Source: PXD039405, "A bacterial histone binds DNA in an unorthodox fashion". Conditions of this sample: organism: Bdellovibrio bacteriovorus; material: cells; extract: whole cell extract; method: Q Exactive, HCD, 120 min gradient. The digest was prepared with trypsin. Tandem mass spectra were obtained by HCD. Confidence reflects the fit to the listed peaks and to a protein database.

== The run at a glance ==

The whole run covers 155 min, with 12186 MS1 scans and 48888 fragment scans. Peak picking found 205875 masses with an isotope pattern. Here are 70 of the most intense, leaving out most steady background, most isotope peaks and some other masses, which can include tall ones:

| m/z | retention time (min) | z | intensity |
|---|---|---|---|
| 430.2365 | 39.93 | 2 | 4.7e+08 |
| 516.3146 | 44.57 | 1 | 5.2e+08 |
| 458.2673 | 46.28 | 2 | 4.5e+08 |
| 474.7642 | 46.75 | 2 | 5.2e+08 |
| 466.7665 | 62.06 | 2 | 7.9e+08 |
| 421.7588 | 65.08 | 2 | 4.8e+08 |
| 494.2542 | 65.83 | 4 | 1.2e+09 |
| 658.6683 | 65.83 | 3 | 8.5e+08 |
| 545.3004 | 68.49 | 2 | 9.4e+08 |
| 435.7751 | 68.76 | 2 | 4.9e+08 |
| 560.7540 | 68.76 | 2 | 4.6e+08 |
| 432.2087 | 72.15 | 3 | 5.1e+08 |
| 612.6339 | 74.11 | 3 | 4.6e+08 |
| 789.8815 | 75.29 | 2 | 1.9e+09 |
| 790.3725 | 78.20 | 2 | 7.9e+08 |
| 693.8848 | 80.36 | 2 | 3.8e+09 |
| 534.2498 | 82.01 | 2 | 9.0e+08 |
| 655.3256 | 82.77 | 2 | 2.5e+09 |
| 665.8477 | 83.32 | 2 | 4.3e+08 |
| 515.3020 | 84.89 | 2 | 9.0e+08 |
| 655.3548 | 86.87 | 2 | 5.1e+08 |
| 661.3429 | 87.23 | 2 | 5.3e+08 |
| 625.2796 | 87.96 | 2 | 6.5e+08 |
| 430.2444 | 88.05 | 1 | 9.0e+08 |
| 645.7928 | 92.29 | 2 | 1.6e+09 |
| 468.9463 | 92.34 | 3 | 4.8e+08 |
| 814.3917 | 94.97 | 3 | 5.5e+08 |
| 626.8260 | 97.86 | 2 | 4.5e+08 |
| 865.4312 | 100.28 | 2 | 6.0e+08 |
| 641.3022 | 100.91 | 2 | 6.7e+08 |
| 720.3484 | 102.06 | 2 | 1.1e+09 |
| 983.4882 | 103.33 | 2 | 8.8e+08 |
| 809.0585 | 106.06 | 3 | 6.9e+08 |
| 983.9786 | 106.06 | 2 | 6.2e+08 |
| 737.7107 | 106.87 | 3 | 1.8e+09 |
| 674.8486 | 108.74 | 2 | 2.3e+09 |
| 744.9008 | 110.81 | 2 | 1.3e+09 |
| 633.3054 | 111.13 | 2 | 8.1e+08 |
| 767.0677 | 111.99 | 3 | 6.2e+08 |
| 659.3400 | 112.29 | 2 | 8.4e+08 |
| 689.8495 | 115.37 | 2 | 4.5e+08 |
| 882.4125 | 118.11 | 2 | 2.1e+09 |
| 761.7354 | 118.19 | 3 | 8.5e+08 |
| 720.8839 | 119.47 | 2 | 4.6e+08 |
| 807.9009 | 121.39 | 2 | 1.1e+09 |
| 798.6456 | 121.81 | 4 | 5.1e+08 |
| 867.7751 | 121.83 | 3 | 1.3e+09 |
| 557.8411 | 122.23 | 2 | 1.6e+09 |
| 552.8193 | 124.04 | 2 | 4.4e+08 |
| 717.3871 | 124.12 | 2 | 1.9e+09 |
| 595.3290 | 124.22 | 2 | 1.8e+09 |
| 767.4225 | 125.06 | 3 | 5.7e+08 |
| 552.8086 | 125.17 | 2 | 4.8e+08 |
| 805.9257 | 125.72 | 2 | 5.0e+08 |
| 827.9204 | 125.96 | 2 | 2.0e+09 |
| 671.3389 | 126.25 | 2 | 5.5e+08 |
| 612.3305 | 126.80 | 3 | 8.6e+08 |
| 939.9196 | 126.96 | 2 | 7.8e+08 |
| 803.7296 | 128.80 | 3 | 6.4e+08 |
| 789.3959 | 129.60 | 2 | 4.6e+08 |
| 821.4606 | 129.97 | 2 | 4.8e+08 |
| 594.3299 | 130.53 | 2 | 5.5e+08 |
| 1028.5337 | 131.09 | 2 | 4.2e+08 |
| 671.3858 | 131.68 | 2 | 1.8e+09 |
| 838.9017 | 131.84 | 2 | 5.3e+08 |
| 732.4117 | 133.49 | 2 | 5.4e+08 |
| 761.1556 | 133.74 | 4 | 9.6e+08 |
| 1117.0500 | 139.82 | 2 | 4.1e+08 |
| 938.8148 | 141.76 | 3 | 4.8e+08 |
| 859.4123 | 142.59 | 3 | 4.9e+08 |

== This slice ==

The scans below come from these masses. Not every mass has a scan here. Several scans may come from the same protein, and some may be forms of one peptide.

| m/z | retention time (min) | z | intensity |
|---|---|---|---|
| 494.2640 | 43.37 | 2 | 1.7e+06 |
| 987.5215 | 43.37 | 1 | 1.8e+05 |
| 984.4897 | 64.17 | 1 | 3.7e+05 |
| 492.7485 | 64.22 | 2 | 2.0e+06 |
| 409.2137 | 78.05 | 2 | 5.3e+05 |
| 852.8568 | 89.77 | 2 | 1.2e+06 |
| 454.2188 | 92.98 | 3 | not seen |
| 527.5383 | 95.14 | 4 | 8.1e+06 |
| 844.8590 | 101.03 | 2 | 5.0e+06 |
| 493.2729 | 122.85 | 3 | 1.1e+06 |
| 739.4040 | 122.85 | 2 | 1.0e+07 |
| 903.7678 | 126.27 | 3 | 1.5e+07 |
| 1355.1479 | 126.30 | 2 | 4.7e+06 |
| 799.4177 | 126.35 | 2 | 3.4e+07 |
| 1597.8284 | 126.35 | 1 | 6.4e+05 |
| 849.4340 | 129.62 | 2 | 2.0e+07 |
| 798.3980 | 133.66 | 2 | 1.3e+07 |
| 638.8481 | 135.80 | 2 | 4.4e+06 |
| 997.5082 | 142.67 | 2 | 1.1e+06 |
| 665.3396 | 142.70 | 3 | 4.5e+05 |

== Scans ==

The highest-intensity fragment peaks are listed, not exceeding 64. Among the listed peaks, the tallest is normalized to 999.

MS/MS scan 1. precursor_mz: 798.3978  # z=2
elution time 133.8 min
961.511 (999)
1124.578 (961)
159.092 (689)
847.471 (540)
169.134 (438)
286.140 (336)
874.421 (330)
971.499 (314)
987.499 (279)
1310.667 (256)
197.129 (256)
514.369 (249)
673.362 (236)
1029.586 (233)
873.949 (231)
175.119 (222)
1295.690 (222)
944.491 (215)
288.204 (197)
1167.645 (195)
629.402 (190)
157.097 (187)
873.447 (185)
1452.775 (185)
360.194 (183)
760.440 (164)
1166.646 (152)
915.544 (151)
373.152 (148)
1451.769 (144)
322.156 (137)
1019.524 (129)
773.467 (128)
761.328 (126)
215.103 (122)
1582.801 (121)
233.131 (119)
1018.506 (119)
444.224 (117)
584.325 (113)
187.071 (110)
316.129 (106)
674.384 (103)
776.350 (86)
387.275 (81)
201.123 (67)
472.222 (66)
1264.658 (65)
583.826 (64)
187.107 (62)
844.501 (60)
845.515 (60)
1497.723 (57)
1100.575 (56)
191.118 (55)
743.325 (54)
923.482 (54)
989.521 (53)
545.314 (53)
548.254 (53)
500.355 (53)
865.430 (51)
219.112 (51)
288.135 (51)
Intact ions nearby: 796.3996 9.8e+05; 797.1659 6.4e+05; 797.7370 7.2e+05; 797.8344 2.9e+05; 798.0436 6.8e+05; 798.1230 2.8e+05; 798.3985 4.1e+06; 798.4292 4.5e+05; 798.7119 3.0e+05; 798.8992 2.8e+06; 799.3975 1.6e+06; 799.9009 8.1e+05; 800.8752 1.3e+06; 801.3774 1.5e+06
Fragment matches: 175.119 = y1, 288.204 = y2, 514.369 = y4, 629.402 = y5, 760.440 = y6, 847.471 = y7, 961.511 = y8, 1124.578 = y9, 1310.667 = y10, 157.097 = b2, 286.140 = b3, 472.222 = b4, 944.491 = y8-NH3, 444.224 = a4, 187.071 = internal GE, 288.135 = internal EW-CO, 316.129 = internal EW, 373.152 = internal GEW, 159.092 = imm(W)
Leading candidate: VGEWYNSMDLLLR (confidence 0.99)
Source protein: Outer membrane protein beta-barrel domain-containing protein (Bd1100, Q6MNX7)

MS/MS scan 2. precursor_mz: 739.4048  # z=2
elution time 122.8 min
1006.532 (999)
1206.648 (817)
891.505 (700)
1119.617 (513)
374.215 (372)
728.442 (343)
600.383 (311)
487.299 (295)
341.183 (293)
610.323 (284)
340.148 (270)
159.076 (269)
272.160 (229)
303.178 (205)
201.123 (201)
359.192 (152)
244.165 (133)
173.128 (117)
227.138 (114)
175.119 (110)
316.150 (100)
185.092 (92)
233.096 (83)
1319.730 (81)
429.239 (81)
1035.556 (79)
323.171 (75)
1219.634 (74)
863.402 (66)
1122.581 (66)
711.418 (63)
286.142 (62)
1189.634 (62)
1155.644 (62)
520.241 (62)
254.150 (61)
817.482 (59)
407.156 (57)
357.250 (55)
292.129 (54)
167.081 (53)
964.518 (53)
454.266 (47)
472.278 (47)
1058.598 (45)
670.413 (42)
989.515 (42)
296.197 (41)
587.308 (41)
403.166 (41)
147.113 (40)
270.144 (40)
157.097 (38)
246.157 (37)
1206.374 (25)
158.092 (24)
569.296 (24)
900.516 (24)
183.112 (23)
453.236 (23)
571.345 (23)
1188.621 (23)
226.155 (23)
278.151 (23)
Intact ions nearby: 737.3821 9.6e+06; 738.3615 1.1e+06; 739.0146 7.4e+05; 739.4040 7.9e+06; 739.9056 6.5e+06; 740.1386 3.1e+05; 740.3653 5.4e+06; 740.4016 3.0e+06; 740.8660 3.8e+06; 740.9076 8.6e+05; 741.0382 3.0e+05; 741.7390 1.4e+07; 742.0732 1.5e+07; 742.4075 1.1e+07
Fragment matches: 175.119 = y1, 246.157 = y2, 303.178 = y3, 374.215 = y4, 487.299 = y5, 600.383 = y6, 728.442 = y7, 891.505 = y8, 1006.532 = y9, 1119.617 = y10, 1206.648 = y11, 1319.730 = y12, 159.076 = b2, 272.160 = b3, 359.192 = b4, 472.278 = b5, 587.308 = b6, 158.092 = y1-NH3, 711.418 = y7-NH3, 254.150 = b3-H2O, 341.183 = b4-H2O, 454.266 = b5-H2O, 569.296 = b6-H2O, 244.165 = a3, 173.128 = internal LS-CO, 183.112 = internal LS-H2O, 201.123 = internal LS, 292.129 = internal YQ, 316.150 = internal SLD, 407.156 = internal DYQ, 520.241 = internal LDYQ
Leading candidate: SALSLDYQLIAGAR (confidence 0.99)
Source protein: Outer membrane protein beta-barrel domain-containing protein (Bd1100, Q6MNX7)
Another precursor seems to contribute: EMPSAM[+15.9949]FVVDLPK [z=2] - 147.113 = y1, 357.250 = y3, 571.345 = y5, 670.413 = y6, 817.482 = y7, 964.518 = y8, 1035.556 = y9, 1122.581 = y10, 1219.634 = y11

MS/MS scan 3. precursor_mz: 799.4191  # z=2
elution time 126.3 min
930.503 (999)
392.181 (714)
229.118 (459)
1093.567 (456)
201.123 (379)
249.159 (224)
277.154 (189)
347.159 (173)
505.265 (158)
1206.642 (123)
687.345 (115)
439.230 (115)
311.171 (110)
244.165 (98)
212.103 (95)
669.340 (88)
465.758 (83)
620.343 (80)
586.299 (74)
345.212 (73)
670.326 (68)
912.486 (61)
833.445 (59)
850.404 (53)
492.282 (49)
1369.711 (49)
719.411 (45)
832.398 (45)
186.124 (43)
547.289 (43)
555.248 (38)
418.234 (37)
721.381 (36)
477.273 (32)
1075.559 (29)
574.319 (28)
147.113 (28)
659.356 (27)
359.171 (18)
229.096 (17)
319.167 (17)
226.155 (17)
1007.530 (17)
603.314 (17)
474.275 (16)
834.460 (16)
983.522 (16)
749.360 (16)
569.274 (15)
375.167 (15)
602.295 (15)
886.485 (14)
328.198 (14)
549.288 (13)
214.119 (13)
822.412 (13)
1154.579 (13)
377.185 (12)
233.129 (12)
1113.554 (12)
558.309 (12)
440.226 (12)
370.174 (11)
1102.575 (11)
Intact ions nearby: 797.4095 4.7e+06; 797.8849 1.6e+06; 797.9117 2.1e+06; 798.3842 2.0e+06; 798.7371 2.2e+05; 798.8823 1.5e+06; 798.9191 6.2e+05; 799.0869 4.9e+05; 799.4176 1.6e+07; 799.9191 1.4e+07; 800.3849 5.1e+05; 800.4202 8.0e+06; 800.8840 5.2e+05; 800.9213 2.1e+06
Fragment matches: 147.113 = y1, 244.165 = y2, 345.212 = y3, 492.282 = y4, 620.343 = y5, 719.411 = y6, 833.445 = y7, 930.503 = y8, 465.758 = y8 2+, 1093.567 = y9, 547.289 = y9 2+, 1206.642 = y10, 1369.711 = y11, 229.118 = b2, 392.181 = b3, 505.265 = b4, 226.155 = y2-H2O, 474.275 = y4-H2O, 603.314 = y5-NH3, 912.486 = y8-H2O, 1075.559 = y9-H2O, 201.123 = a2, 477.273 = a4, 186.124 = internal NV-CO, 212.103 = internal PN, 214.119 = internal NV, 249.159 = internal IY-CO, 277.154 = internal IY, 311.171 = internal PNV, 375.167 = internal YPN, 439.230 = internal PNVQ, 586.299 = internal PNVQF, 687.345 = internal PNVQFT
Leading candidate: DIYLYPNVQFTPK (confidence 0.99)
Source protein: Uncharacterized protein (Bd3000, Q6MIZ4)

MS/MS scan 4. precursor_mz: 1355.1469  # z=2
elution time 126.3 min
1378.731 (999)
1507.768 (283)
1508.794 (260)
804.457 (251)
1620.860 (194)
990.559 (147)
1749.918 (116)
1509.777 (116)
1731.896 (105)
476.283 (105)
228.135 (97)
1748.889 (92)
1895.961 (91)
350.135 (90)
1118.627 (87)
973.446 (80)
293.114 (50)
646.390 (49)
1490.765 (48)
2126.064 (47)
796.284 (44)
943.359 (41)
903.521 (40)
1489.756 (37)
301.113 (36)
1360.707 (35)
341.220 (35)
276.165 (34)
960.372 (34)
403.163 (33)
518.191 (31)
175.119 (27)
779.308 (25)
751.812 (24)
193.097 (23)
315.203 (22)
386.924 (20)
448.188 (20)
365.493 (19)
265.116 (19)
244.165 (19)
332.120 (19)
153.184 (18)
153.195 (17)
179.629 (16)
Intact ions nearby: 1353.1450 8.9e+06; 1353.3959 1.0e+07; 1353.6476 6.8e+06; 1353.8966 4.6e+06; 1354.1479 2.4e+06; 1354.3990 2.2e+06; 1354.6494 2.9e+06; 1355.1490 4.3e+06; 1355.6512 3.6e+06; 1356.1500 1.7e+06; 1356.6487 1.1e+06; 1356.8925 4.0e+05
Fragment matches: 175.119 = y1, 276.165 = y2, 476.283 = y4, 646.390 = y6, 804.457 = y8, 903.521 = y9, 990.559 = y10, 1118.627 = y11, 1378.731 = y13, 1507.768 = y14, 1620.860 = y15, 1748.889 = y16, 1895.961 = y17, 293.114 = b2, 350.135 = b3, 960.372 = b8, 1360.707 = y13-H2O, 1489.756 = y14-H2O, 1490.765 = y14-NH3, 1731.896 = y16-NH3, 332.120 = b3-H2O, 796.284 = b7-NH3, 943.359 = b8-NH3, 265.116 = a2, 301.113 = internal ADN
Leading candidate: YEGYADNFQLEPYQSVGTGISITR with an M+1 precursor (confidence 0.99)
Source protein: Uncharacterized protein (Bd3000, Q6MIZ4)

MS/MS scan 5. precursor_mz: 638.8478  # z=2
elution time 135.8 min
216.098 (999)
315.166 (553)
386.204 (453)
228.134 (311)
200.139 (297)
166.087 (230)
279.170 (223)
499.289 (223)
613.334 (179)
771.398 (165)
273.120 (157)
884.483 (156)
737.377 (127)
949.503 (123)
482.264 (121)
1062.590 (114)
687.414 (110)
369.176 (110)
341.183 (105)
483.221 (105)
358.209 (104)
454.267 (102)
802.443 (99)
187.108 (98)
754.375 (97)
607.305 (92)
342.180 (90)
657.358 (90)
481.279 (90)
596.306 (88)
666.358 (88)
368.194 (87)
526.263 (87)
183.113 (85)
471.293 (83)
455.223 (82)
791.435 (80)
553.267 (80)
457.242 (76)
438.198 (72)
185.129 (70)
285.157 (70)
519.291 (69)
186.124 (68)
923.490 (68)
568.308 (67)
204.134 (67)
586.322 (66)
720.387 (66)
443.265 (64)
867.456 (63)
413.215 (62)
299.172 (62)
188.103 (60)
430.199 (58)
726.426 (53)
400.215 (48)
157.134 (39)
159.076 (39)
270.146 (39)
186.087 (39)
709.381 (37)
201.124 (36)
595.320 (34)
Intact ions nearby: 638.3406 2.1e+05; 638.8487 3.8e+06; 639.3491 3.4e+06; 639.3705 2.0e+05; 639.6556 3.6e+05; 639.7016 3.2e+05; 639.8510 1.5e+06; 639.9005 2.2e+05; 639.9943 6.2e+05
Fragment matches: 166.087 = y1, 279.170 = y2, 216.098 = b2, 315.166 = b3, 386.204 = b4, 499.289 = b5, 586.322 = b6, 657.358 = b7, 771.398 = b8, 884.483 = b9, 368.194 = b4-H2O, 369.176 = b4-NH3, 481.279 = b5-H2O, 482.264 = b5-NH3, 568.308 = b6-H2O, 754.375 = b8-NH3, 867.456 = b9-NH3, 188.103 = a2, 358.209 = a4, 471.293 = a5, 157.134 = internal AL-CO, 159.076 = internal SA, 183.113 = internal LS-H2O, 185.129 = internal AL, 186.087 = internal AN, 200.139 = internal NL-CO, 201.124 = internal LS, 228.134 = internal NL, 273.120 = internal SAN, 285.157 = internal NVA, 299.172 = internal ANL, 413.215 = internal ANLN
Leading candidate: TNVALSANLNLF (confidence 0.99)
Source protein: Uncharacterized protein (Bd3000, Q6MIZ4)

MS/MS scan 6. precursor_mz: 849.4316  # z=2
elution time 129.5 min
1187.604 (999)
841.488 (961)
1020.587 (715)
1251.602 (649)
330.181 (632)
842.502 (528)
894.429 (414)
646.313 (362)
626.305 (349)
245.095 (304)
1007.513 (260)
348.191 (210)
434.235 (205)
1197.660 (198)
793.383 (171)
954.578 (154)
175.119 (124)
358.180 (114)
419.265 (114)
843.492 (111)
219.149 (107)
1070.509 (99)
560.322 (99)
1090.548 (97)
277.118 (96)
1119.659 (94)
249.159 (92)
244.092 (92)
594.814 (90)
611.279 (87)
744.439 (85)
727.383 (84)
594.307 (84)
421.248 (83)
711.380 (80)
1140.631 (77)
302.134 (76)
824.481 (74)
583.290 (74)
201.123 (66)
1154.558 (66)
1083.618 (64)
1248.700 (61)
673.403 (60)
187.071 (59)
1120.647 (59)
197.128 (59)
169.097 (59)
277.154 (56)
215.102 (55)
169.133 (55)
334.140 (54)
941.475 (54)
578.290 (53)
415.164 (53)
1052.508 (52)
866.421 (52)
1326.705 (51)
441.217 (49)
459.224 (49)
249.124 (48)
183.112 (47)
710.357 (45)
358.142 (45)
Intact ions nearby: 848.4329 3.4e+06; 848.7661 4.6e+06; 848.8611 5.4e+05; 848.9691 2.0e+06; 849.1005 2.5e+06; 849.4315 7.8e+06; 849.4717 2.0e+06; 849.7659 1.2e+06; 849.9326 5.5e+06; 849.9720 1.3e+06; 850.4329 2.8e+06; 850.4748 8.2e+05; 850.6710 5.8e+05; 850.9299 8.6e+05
Fragment matches: 175.119 = y1, 434.235 = y4, 646.313 = y6, 793.383 = y7, 894.429 = y8, 1007.513 = y9, 1154.558 = y10, 1251.602 = y11, 626.305 = y11 2+, 201.123 = b2, 348.191 = b3, 1090.548 = y10-CH4SO, 1187.604 = y11-CH4SO, 594.307 = y11-CH4SO 2+, 183.112 = b2-H2O, 330.181 = b3-H2O, 358.180 = internal PM[+15.9949]I, 459.224 = internal PM[+15.9949]IT, 594.814 = y11-CH4SO 2+ iso1
Leading candidate: LSFVPM[+15.9949]ITFPDATSR (confidence 0.99)
Source protein: Outer membrane protein beta-barrel domain-containing protein (Bd1100, Q6MNX7)
Another precursor seems to contribute: LYTAEVPVLPLYYR [z=2] - 277.154 = b2, 711.380 = y5, 1020.587 = y8, 1119.659 = y9, 1248.700 = y10

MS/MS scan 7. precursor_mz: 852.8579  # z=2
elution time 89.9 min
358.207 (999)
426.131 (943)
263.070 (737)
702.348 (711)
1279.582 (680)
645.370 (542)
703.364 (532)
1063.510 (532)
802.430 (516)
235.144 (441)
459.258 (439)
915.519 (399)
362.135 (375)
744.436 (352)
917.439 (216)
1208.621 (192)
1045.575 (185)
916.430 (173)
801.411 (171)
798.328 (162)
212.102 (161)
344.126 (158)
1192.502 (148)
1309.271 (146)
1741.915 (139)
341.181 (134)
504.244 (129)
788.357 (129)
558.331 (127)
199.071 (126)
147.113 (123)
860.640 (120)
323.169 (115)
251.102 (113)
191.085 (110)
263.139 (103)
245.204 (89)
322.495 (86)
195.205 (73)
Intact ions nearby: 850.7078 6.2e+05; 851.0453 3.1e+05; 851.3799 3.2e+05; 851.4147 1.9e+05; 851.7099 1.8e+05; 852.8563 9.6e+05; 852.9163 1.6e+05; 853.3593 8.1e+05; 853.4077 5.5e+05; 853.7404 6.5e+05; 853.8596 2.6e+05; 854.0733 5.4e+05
Fragment matches: 147.113 = y1, 358.207 = y3, 459.258 = y4, 702.348 = y7, 801.411 = y8, 916.430 = y9, 1063.510 = y10, 1279.582 = y12, 263.070 = b2, 426.131 = b3, 341.181 = y3-NH3, 199.071 = b2-CH4SO, 362.135 = b3-CH4SO, 212.102 = internal PN, 251.102 = internal YS
Leading candidate: M[+15.9949]DYSEFDVGGETPNK (confidence 0.99)
Source protein: Outer membrane protein beta-barrel domain-containing protein (Bd1100, Q6MNX7)

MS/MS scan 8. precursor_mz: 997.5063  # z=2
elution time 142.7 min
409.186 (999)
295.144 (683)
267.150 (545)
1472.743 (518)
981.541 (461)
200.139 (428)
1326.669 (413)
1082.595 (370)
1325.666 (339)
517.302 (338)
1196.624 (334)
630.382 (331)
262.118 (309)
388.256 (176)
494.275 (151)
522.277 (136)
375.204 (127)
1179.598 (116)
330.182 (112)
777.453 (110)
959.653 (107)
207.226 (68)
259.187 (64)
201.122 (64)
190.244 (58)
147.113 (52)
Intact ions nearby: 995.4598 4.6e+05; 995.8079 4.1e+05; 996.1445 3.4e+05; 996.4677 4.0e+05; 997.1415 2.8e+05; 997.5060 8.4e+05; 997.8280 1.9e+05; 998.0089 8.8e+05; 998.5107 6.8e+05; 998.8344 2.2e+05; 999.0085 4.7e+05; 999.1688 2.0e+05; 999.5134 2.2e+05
Fragment matches: 147.113 = y1, 388.256 = y4, 517.302 = y5, 630.382 = y6, 777.453 = y7, 981.541 = y9, 1082.595 = y10, 1196.624 = y11, 1325.666 = y12, 1472.743 = y13, 295.144 = b2, 409.186 = b3, 522.277 = b4, 1179.598 = y11-NH3, 267.150 = a2, 494.275 = a4, 262.118 = internal FN, 375.204 = internal FNI, 1326.669 = y12 iso1
Leading candidate: FFNIFENTGFFIEAGLK (confidence 0.99)
Source protein: Outer membrane protein beta-barrel domain-containing protein (Bd1100, Q6MNX7)

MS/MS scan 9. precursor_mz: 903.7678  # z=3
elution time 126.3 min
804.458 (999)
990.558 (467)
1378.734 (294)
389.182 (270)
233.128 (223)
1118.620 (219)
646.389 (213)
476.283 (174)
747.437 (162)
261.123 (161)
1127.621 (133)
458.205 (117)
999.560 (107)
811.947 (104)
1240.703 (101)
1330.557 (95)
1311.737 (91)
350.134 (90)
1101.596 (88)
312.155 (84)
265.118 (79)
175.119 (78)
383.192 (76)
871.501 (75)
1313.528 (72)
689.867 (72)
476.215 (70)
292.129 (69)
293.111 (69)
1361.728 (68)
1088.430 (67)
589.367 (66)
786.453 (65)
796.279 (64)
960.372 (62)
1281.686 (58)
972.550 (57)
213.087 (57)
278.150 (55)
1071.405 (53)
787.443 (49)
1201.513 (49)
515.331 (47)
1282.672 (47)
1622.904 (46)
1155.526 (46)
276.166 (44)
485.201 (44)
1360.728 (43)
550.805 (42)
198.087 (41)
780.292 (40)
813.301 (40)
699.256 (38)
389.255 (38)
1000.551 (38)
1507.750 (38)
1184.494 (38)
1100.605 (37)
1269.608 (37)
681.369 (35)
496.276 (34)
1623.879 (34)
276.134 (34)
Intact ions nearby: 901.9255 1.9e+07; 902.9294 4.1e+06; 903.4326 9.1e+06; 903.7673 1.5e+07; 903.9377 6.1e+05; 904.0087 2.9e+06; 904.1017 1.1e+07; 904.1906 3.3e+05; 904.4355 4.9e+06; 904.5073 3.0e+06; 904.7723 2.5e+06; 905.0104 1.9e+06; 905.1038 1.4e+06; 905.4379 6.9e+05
Fragment matches: 175.119 = y1, 276.166 = y2, 389.255 = y3, 476.283 = y4, 589.367 = y5, 646.389 = y6, 747.437 = y7, 804.458 = y8, 990.558 = y10, 1118.620 = y11, 1281.686 = y12, 1378.734 = y13, 689.867 = y13 2+, 293.111 = b2, 350.134 = b3, 699.256 = b6, 813.301 = b7, 960.372 = b8, 1088.430 = b9, 1201.513 = b10, 1330.557 = b11, 786.453 = y8-H2O, 972.550 = y10-H2O, 1100.605 = y11-H2O, 1101.596 = y11-NH3, 550.805 = y11-H2O 2+, 1360.728 = y13-H2O, 796.279 = b7-NH3, 1071.405 = b9-NH3, 1184.494 = b10-NH3, 1313.528 = b11-NH3, 265.118 = a2, 233.128 = internal PY-CO, 261.123 = internal PY, 276.134 = internal FQ, 292.129 = internal YQ, 389.182 = internal PYQ, 476.215 = internal PYQS, 1361.728 = y13-H2O iso1
Leading candidate: YEGYADNFQLEPYQSVGTGISITR with an M+1 precursor (confidence 0.99)
Source protein: Uncharacterized protein (Bd3000, Q6MIZ4)

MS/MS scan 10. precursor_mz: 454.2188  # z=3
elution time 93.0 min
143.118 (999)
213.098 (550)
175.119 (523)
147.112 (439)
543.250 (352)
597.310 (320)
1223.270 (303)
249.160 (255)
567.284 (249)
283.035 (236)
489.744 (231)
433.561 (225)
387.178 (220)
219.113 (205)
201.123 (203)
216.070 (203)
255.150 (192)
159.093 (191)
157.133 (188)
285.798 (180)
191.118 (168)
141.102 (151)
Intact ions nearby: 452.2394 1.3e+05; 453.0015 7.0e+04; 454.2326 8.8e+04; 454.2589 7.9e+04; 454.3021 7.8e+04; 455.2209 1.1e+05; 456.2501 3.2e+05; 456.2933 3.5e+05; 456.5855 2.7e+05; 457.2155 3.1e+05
Fragment matches: none made
Leading candidate: no reliable match

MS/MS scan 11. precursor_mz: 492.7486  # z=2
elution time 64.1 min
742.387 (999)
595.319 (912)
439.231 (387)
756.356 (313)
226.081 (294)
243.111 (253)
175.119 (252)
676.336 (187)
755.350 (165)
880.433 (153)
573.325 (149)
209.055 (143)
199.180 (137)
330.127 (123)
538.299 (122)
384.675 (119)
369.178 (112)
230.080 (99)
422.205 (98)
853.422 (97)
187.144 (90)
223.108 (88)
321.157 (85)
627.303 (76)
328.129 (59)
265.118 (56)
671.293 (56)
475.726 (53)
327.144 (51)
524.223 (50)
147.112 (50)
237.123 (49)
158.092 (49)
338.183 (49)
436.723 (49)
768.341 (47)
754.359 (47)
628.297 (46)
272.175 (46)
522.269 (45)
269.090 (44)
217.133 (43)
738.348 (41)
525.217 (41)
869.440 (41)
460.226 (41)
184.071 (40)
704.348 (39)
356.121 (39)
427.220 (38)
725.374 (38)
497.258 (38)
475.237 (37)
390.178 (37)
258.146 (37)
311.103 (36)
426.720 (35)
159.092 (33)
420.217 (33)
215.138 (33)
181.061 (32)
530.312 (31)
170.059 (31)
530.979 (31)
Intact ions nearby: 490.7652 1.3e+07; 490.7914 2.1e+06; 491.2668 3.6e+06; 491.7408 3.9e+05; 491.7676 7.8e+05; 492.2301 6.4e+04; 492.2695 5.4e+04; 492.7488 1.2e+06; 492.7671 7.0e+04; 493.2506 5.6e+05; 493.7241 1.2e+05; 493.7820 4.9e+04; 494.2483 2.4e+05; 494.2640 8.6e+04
Fragment matches: 175.119 = y1, 338.183 = y2, 439.231 = y3, 538.299 = y4, 595.319 = y5, 742.387 = y6, 243.111 = b2, 390.178 = b3, 158.092 = y1-NH3, 321.157 = y2-NH3, 422.205 = y3-NH3, 853.422 = y7-NH3, 426.720 = y7-H2O 2+, 226.081 = b2-NH3, 237.123 = internal TY-CO, 258.146 = internal GVT, 265.118 = internal TY, 427.220 = y7-H2O 2+ iso1
Leading candidate: NQFGVTYR (confidence 0.99)
Source protein: Outer membrane protein beta-barrel domain-containing protein (Bd1100, Q6MNX7)

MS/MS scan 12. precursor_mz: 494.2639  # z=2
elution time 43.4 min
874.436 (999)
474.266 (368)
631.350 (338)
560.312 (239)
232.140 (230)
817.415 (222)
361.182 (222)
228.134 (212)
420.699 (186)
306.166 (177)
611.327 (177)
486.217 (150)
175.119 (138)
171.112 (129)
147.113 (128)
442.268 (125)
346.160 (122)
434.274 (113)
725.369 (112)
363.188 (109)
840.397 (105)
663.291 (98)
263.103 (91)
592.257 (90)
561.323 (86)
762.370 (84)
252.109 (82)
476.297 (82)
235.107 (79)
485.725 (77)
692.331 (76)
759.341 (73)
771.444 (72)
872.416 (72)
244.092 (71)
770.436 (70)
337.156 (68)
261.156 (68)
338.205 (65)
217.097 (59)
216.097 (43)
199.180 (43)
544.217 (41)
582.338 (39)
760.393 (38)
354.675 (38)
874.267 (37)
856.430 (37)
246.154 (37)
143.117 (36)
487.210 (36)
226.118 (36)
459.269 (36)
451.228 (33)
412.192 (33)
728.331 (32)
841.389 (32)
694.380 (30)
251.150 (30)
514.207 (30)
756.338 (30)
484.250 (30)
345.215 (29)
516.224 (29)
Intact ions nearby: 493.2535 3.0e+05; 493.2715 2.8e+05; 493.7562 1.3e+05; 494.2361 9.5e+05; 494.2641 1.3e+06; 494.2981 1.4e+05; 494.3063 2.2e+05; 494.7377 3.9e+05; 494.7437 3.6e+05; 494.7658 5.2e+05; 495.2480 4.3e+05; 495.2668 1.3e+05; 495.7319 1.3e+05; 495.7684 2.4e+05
Fragment matches: 175.119 = y1, 246.154 = y2, 459.269 = y4, 560.312 = y5, 631.350 = y6, 760.393 = y7, 817.415 = y8, 874.436 = y9, 171.112 = b2, 228.134 = b3, 856.430 = y9-H2O, 143.117 = a2, 244.092 = internal GGE
Leading candidate: IGGEATNVAR (confidence 0.99)
Source protein: MenE O-succinylbenzoate-CoA ligase (menE, Q6MQC6)

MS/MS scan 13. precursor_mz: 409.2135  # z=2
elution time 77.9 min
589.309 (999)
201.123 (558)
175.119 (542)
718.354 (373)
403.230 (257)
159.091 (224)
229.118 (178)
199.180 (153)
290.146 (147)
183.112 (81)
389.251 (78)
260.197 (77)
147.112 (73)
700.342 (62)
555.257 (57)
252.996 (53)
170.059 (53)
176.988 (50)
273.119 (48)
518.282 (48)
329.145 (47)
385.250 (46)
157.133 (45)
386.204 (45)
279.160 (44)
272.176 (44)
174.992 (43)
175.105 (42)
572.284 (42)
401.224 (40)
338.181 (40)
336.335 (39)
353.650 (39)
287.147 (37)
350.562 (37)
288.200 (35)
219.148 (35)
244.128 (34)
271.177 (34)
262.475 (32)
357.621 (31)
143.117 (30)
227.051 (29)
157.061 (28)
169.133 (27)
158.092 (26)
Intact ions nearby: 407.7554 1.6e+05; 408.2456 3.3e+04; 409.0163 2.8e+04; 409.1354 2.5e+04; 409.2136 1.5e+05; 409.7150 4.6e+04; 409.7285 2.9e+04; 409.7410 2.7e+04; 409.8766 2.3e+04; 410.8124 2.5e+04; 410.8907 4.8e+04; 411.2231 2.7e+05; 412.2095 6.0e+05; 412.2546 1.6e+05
Fragment matches: 175.119 = y1, 589.309 = y5, 718.354 = y6, 229.118 = b2, 158.092 = y1-NH3, 572.284 = y5-NH3, 700.342 = y6-H2O, 201.123 = a2
Leading candidate: VEGIM[+15.9949]PR (confidence 0.35) / something unlisted (confidence 0.65)
Source protein: Transcription termination/antitermination protein NusA (nusA, A0AAQ1P0G2, Leptospira interrogans), if the peptide is right

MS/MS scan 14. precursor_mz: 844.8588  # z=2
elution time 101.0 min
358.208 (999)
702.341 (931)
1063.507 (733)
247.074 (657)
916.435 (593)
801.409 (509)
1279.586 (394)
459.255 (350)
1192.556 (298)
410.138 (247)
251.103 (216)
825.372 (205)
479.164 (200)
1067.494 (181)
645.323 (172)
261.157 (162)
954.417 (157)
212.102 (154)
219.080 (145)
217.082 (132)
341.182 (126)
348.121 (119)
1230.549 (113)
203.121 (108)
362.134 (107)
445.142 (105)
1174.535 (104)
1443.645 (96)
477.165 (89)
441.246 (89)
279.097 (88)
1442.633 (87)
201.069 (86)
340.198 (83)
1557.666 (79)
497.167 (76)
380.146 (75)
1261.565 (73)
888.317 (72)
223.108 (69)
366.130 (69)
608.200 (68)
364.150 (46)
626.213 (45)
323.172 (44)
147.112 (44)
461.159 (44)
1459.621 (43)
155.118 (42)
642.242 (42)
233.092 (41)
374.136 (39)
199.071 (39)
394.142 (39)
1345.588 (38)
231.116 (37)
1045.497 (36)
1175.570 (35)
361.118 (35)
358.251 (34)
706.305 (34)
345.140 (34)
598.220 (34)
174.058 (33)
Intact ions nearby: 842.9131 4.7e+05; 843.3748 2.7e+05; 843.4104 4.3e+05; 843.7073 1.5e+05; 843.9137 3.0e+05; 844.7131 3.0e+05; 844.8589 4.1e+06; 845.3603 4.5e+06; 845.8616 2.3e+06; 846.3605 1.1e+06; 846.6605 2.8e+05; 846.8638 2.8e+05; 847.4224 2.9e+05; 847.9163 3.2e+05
Against scan 7, this peptide measures about 16.00 Da lighter. The peaks in common include scan 7's y1, y3, y4, y7, y8, y9, y10 and y12. Shifted by that mass: scan 7's b2 to 247.074, b3 to 410.138.
Fragment matches: 147.112 = y1, 261.157 = y2, 358.208 = y3, 459.255 = y4, 645.323 = y6, 702.341 = y7, 801.409 = y8, 916.435 = y9, 1063.507 = y10, 1192.556 = y11, 1279.586 = y12, 1442.633 = y13, 1557.666 = y14, 247.074 = b2, 410.138 = b3, 497.167 = b4, 626.213 = b5, 888.317 = b7, 340.198 = y3-H2O, 341.182 = y3-NH3, 441.246 = y4-H2O, 1045.497 = y10-H2O, 1174.535 = y11-H2O, 1261.565 = y12-H2O, 479.164 = b4-H2O, 608.200 = b5-H2O, 219.080 = a2, 598.220 = a5, 199.071 = internal SE-H2O, 212.102 = internal PN, 217.082 = internal SE, 223.108 = internal YS-CO, 233.092 = internal YS-H2O, 251.103 = internal YS, 279.097 = internal DY, 345.140 = internal GGET, 348.121 = internal DYS-H2O, 362.134 = internal YSE-H2O, 364.150 = internal SEF, 366.130 = internal DYS, 380.146 = internal YSE, 1443.645 = y13 iso1
Leading candidate: MDYSEFDVGGETPNK (confidence 0.99)
Source protein: Outer membrane protein beta-barrel domain-containing protein (Bd1100, Q6MNX7)
Another precursor seems to contribute: VMNDYLEGSYDEVR [z=2] - 231.116 = b2, 825.372 = y7, 954.417 = y8, 1067.494 = y9, 1345.588 = y11

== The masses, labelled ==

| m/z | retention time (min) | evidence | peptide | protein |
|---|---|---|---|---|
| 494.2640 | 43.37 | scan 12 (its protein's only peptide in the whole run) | IGGEATNVAR | menE (rests on one peptide) |
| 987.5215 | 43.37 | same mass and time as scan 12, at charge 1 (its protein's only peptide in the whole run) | IGGEATNVAR | menE (rests on one peptide) |
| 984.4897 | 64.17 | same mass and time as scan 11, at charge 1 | NQFGVTYR | Outer membrane protein beta-barrel domain-containing protein (Q6MNX7) |
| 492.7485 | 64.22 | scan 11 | NQFGVTYR | Outer membrane protein beta-barrel domain-containing protein (Q6MNX7) |
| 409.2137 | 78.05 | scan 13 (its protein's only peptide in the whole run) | VEGIM[+15.9949]PR (only a guess) | nusA, if the peptide is right (rests on one peptide) |
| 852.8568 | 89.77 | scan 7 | M[+15.9949]DYSEFDVGGETPNK | Outer membrane protein beta-barrel domain-containing protein (Q6MNX7) |
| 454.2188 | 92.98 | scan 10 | unknown | - |
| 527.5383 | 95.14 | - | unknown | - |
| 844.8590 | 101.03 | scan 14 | MDYSEFDVGGETPNK | Outer membrane protein beta-barrel domain-containing protein (Q6MNX7) |
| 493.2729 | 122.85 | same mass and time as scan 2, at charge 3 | SALSLDYQLIAGAR | Outer membrane protein beta-barrel domain-containing protein (Q6MNX7) |
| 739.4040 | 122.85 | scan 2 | SALSLDYQLIAGAR | Outer membrane protein beta-barrel domain-containing protein (Q6MNX7) |
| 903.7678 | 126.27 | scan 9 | YEGYADNFQLEPYQSVGTGISITR with an M+1 precursor | Uncharacterized protein (Q6MIZ4) |
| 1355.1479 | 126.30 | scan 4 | YEGYADNFQLEPYQSVGTGISITR with an M+1 precursor | Uncharacterized protein (Q6MIZ4) |
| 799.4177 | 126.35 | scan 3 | DIYLYPNVQFTPK | Uncharacterized protein (Q6MIZ4) |
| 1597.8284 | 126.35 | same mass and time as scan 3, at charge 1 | DIYLYPNVQFTPK | Uncharacterized protein (Q6MIZ4) |
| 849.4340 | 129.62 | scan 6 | LSFVPM[+15.9949]ITFPDATSR | Outer membrane protein beta-barrel domain-containing protein (Q6MNX7) |
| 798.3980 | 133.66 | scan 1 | VGEWYNSMDLLLR | Outer membrane protein beta-barrel domain-containing protein (Q6MNX7) |
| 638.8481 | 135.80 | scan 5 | TNVALSANLNLF | Uncharacterized protein (Q6MIZ4) |
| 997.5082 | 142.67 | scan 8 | FFNIFENTGFFIEAGLK | Outer membrane protein beta-barrel domain-containing protein (Q6MNX7) |
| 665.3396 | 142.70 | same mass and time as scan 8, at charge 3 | FFNIFENTGFFIEAGLK | Outer membrane protein beta-barrel domain-containing protein (Q6MNX7) |

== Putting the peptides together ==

- Scans 1, 2, 6, 7, 8, 11 and 14: 6 peptides of Outer membrane protein beta-barrel domain-containing protein (Bd1100, Q6MNX7). These scans cover residues 78-128 and 150-180 of its 204 residues.
- Scans 3, 4, 5 and 9: 3 peptides of Uncharacterized protein (Bd3000, Q6MIZ4). These scans cover residues 283-319 and 326-337 of its 337 residues.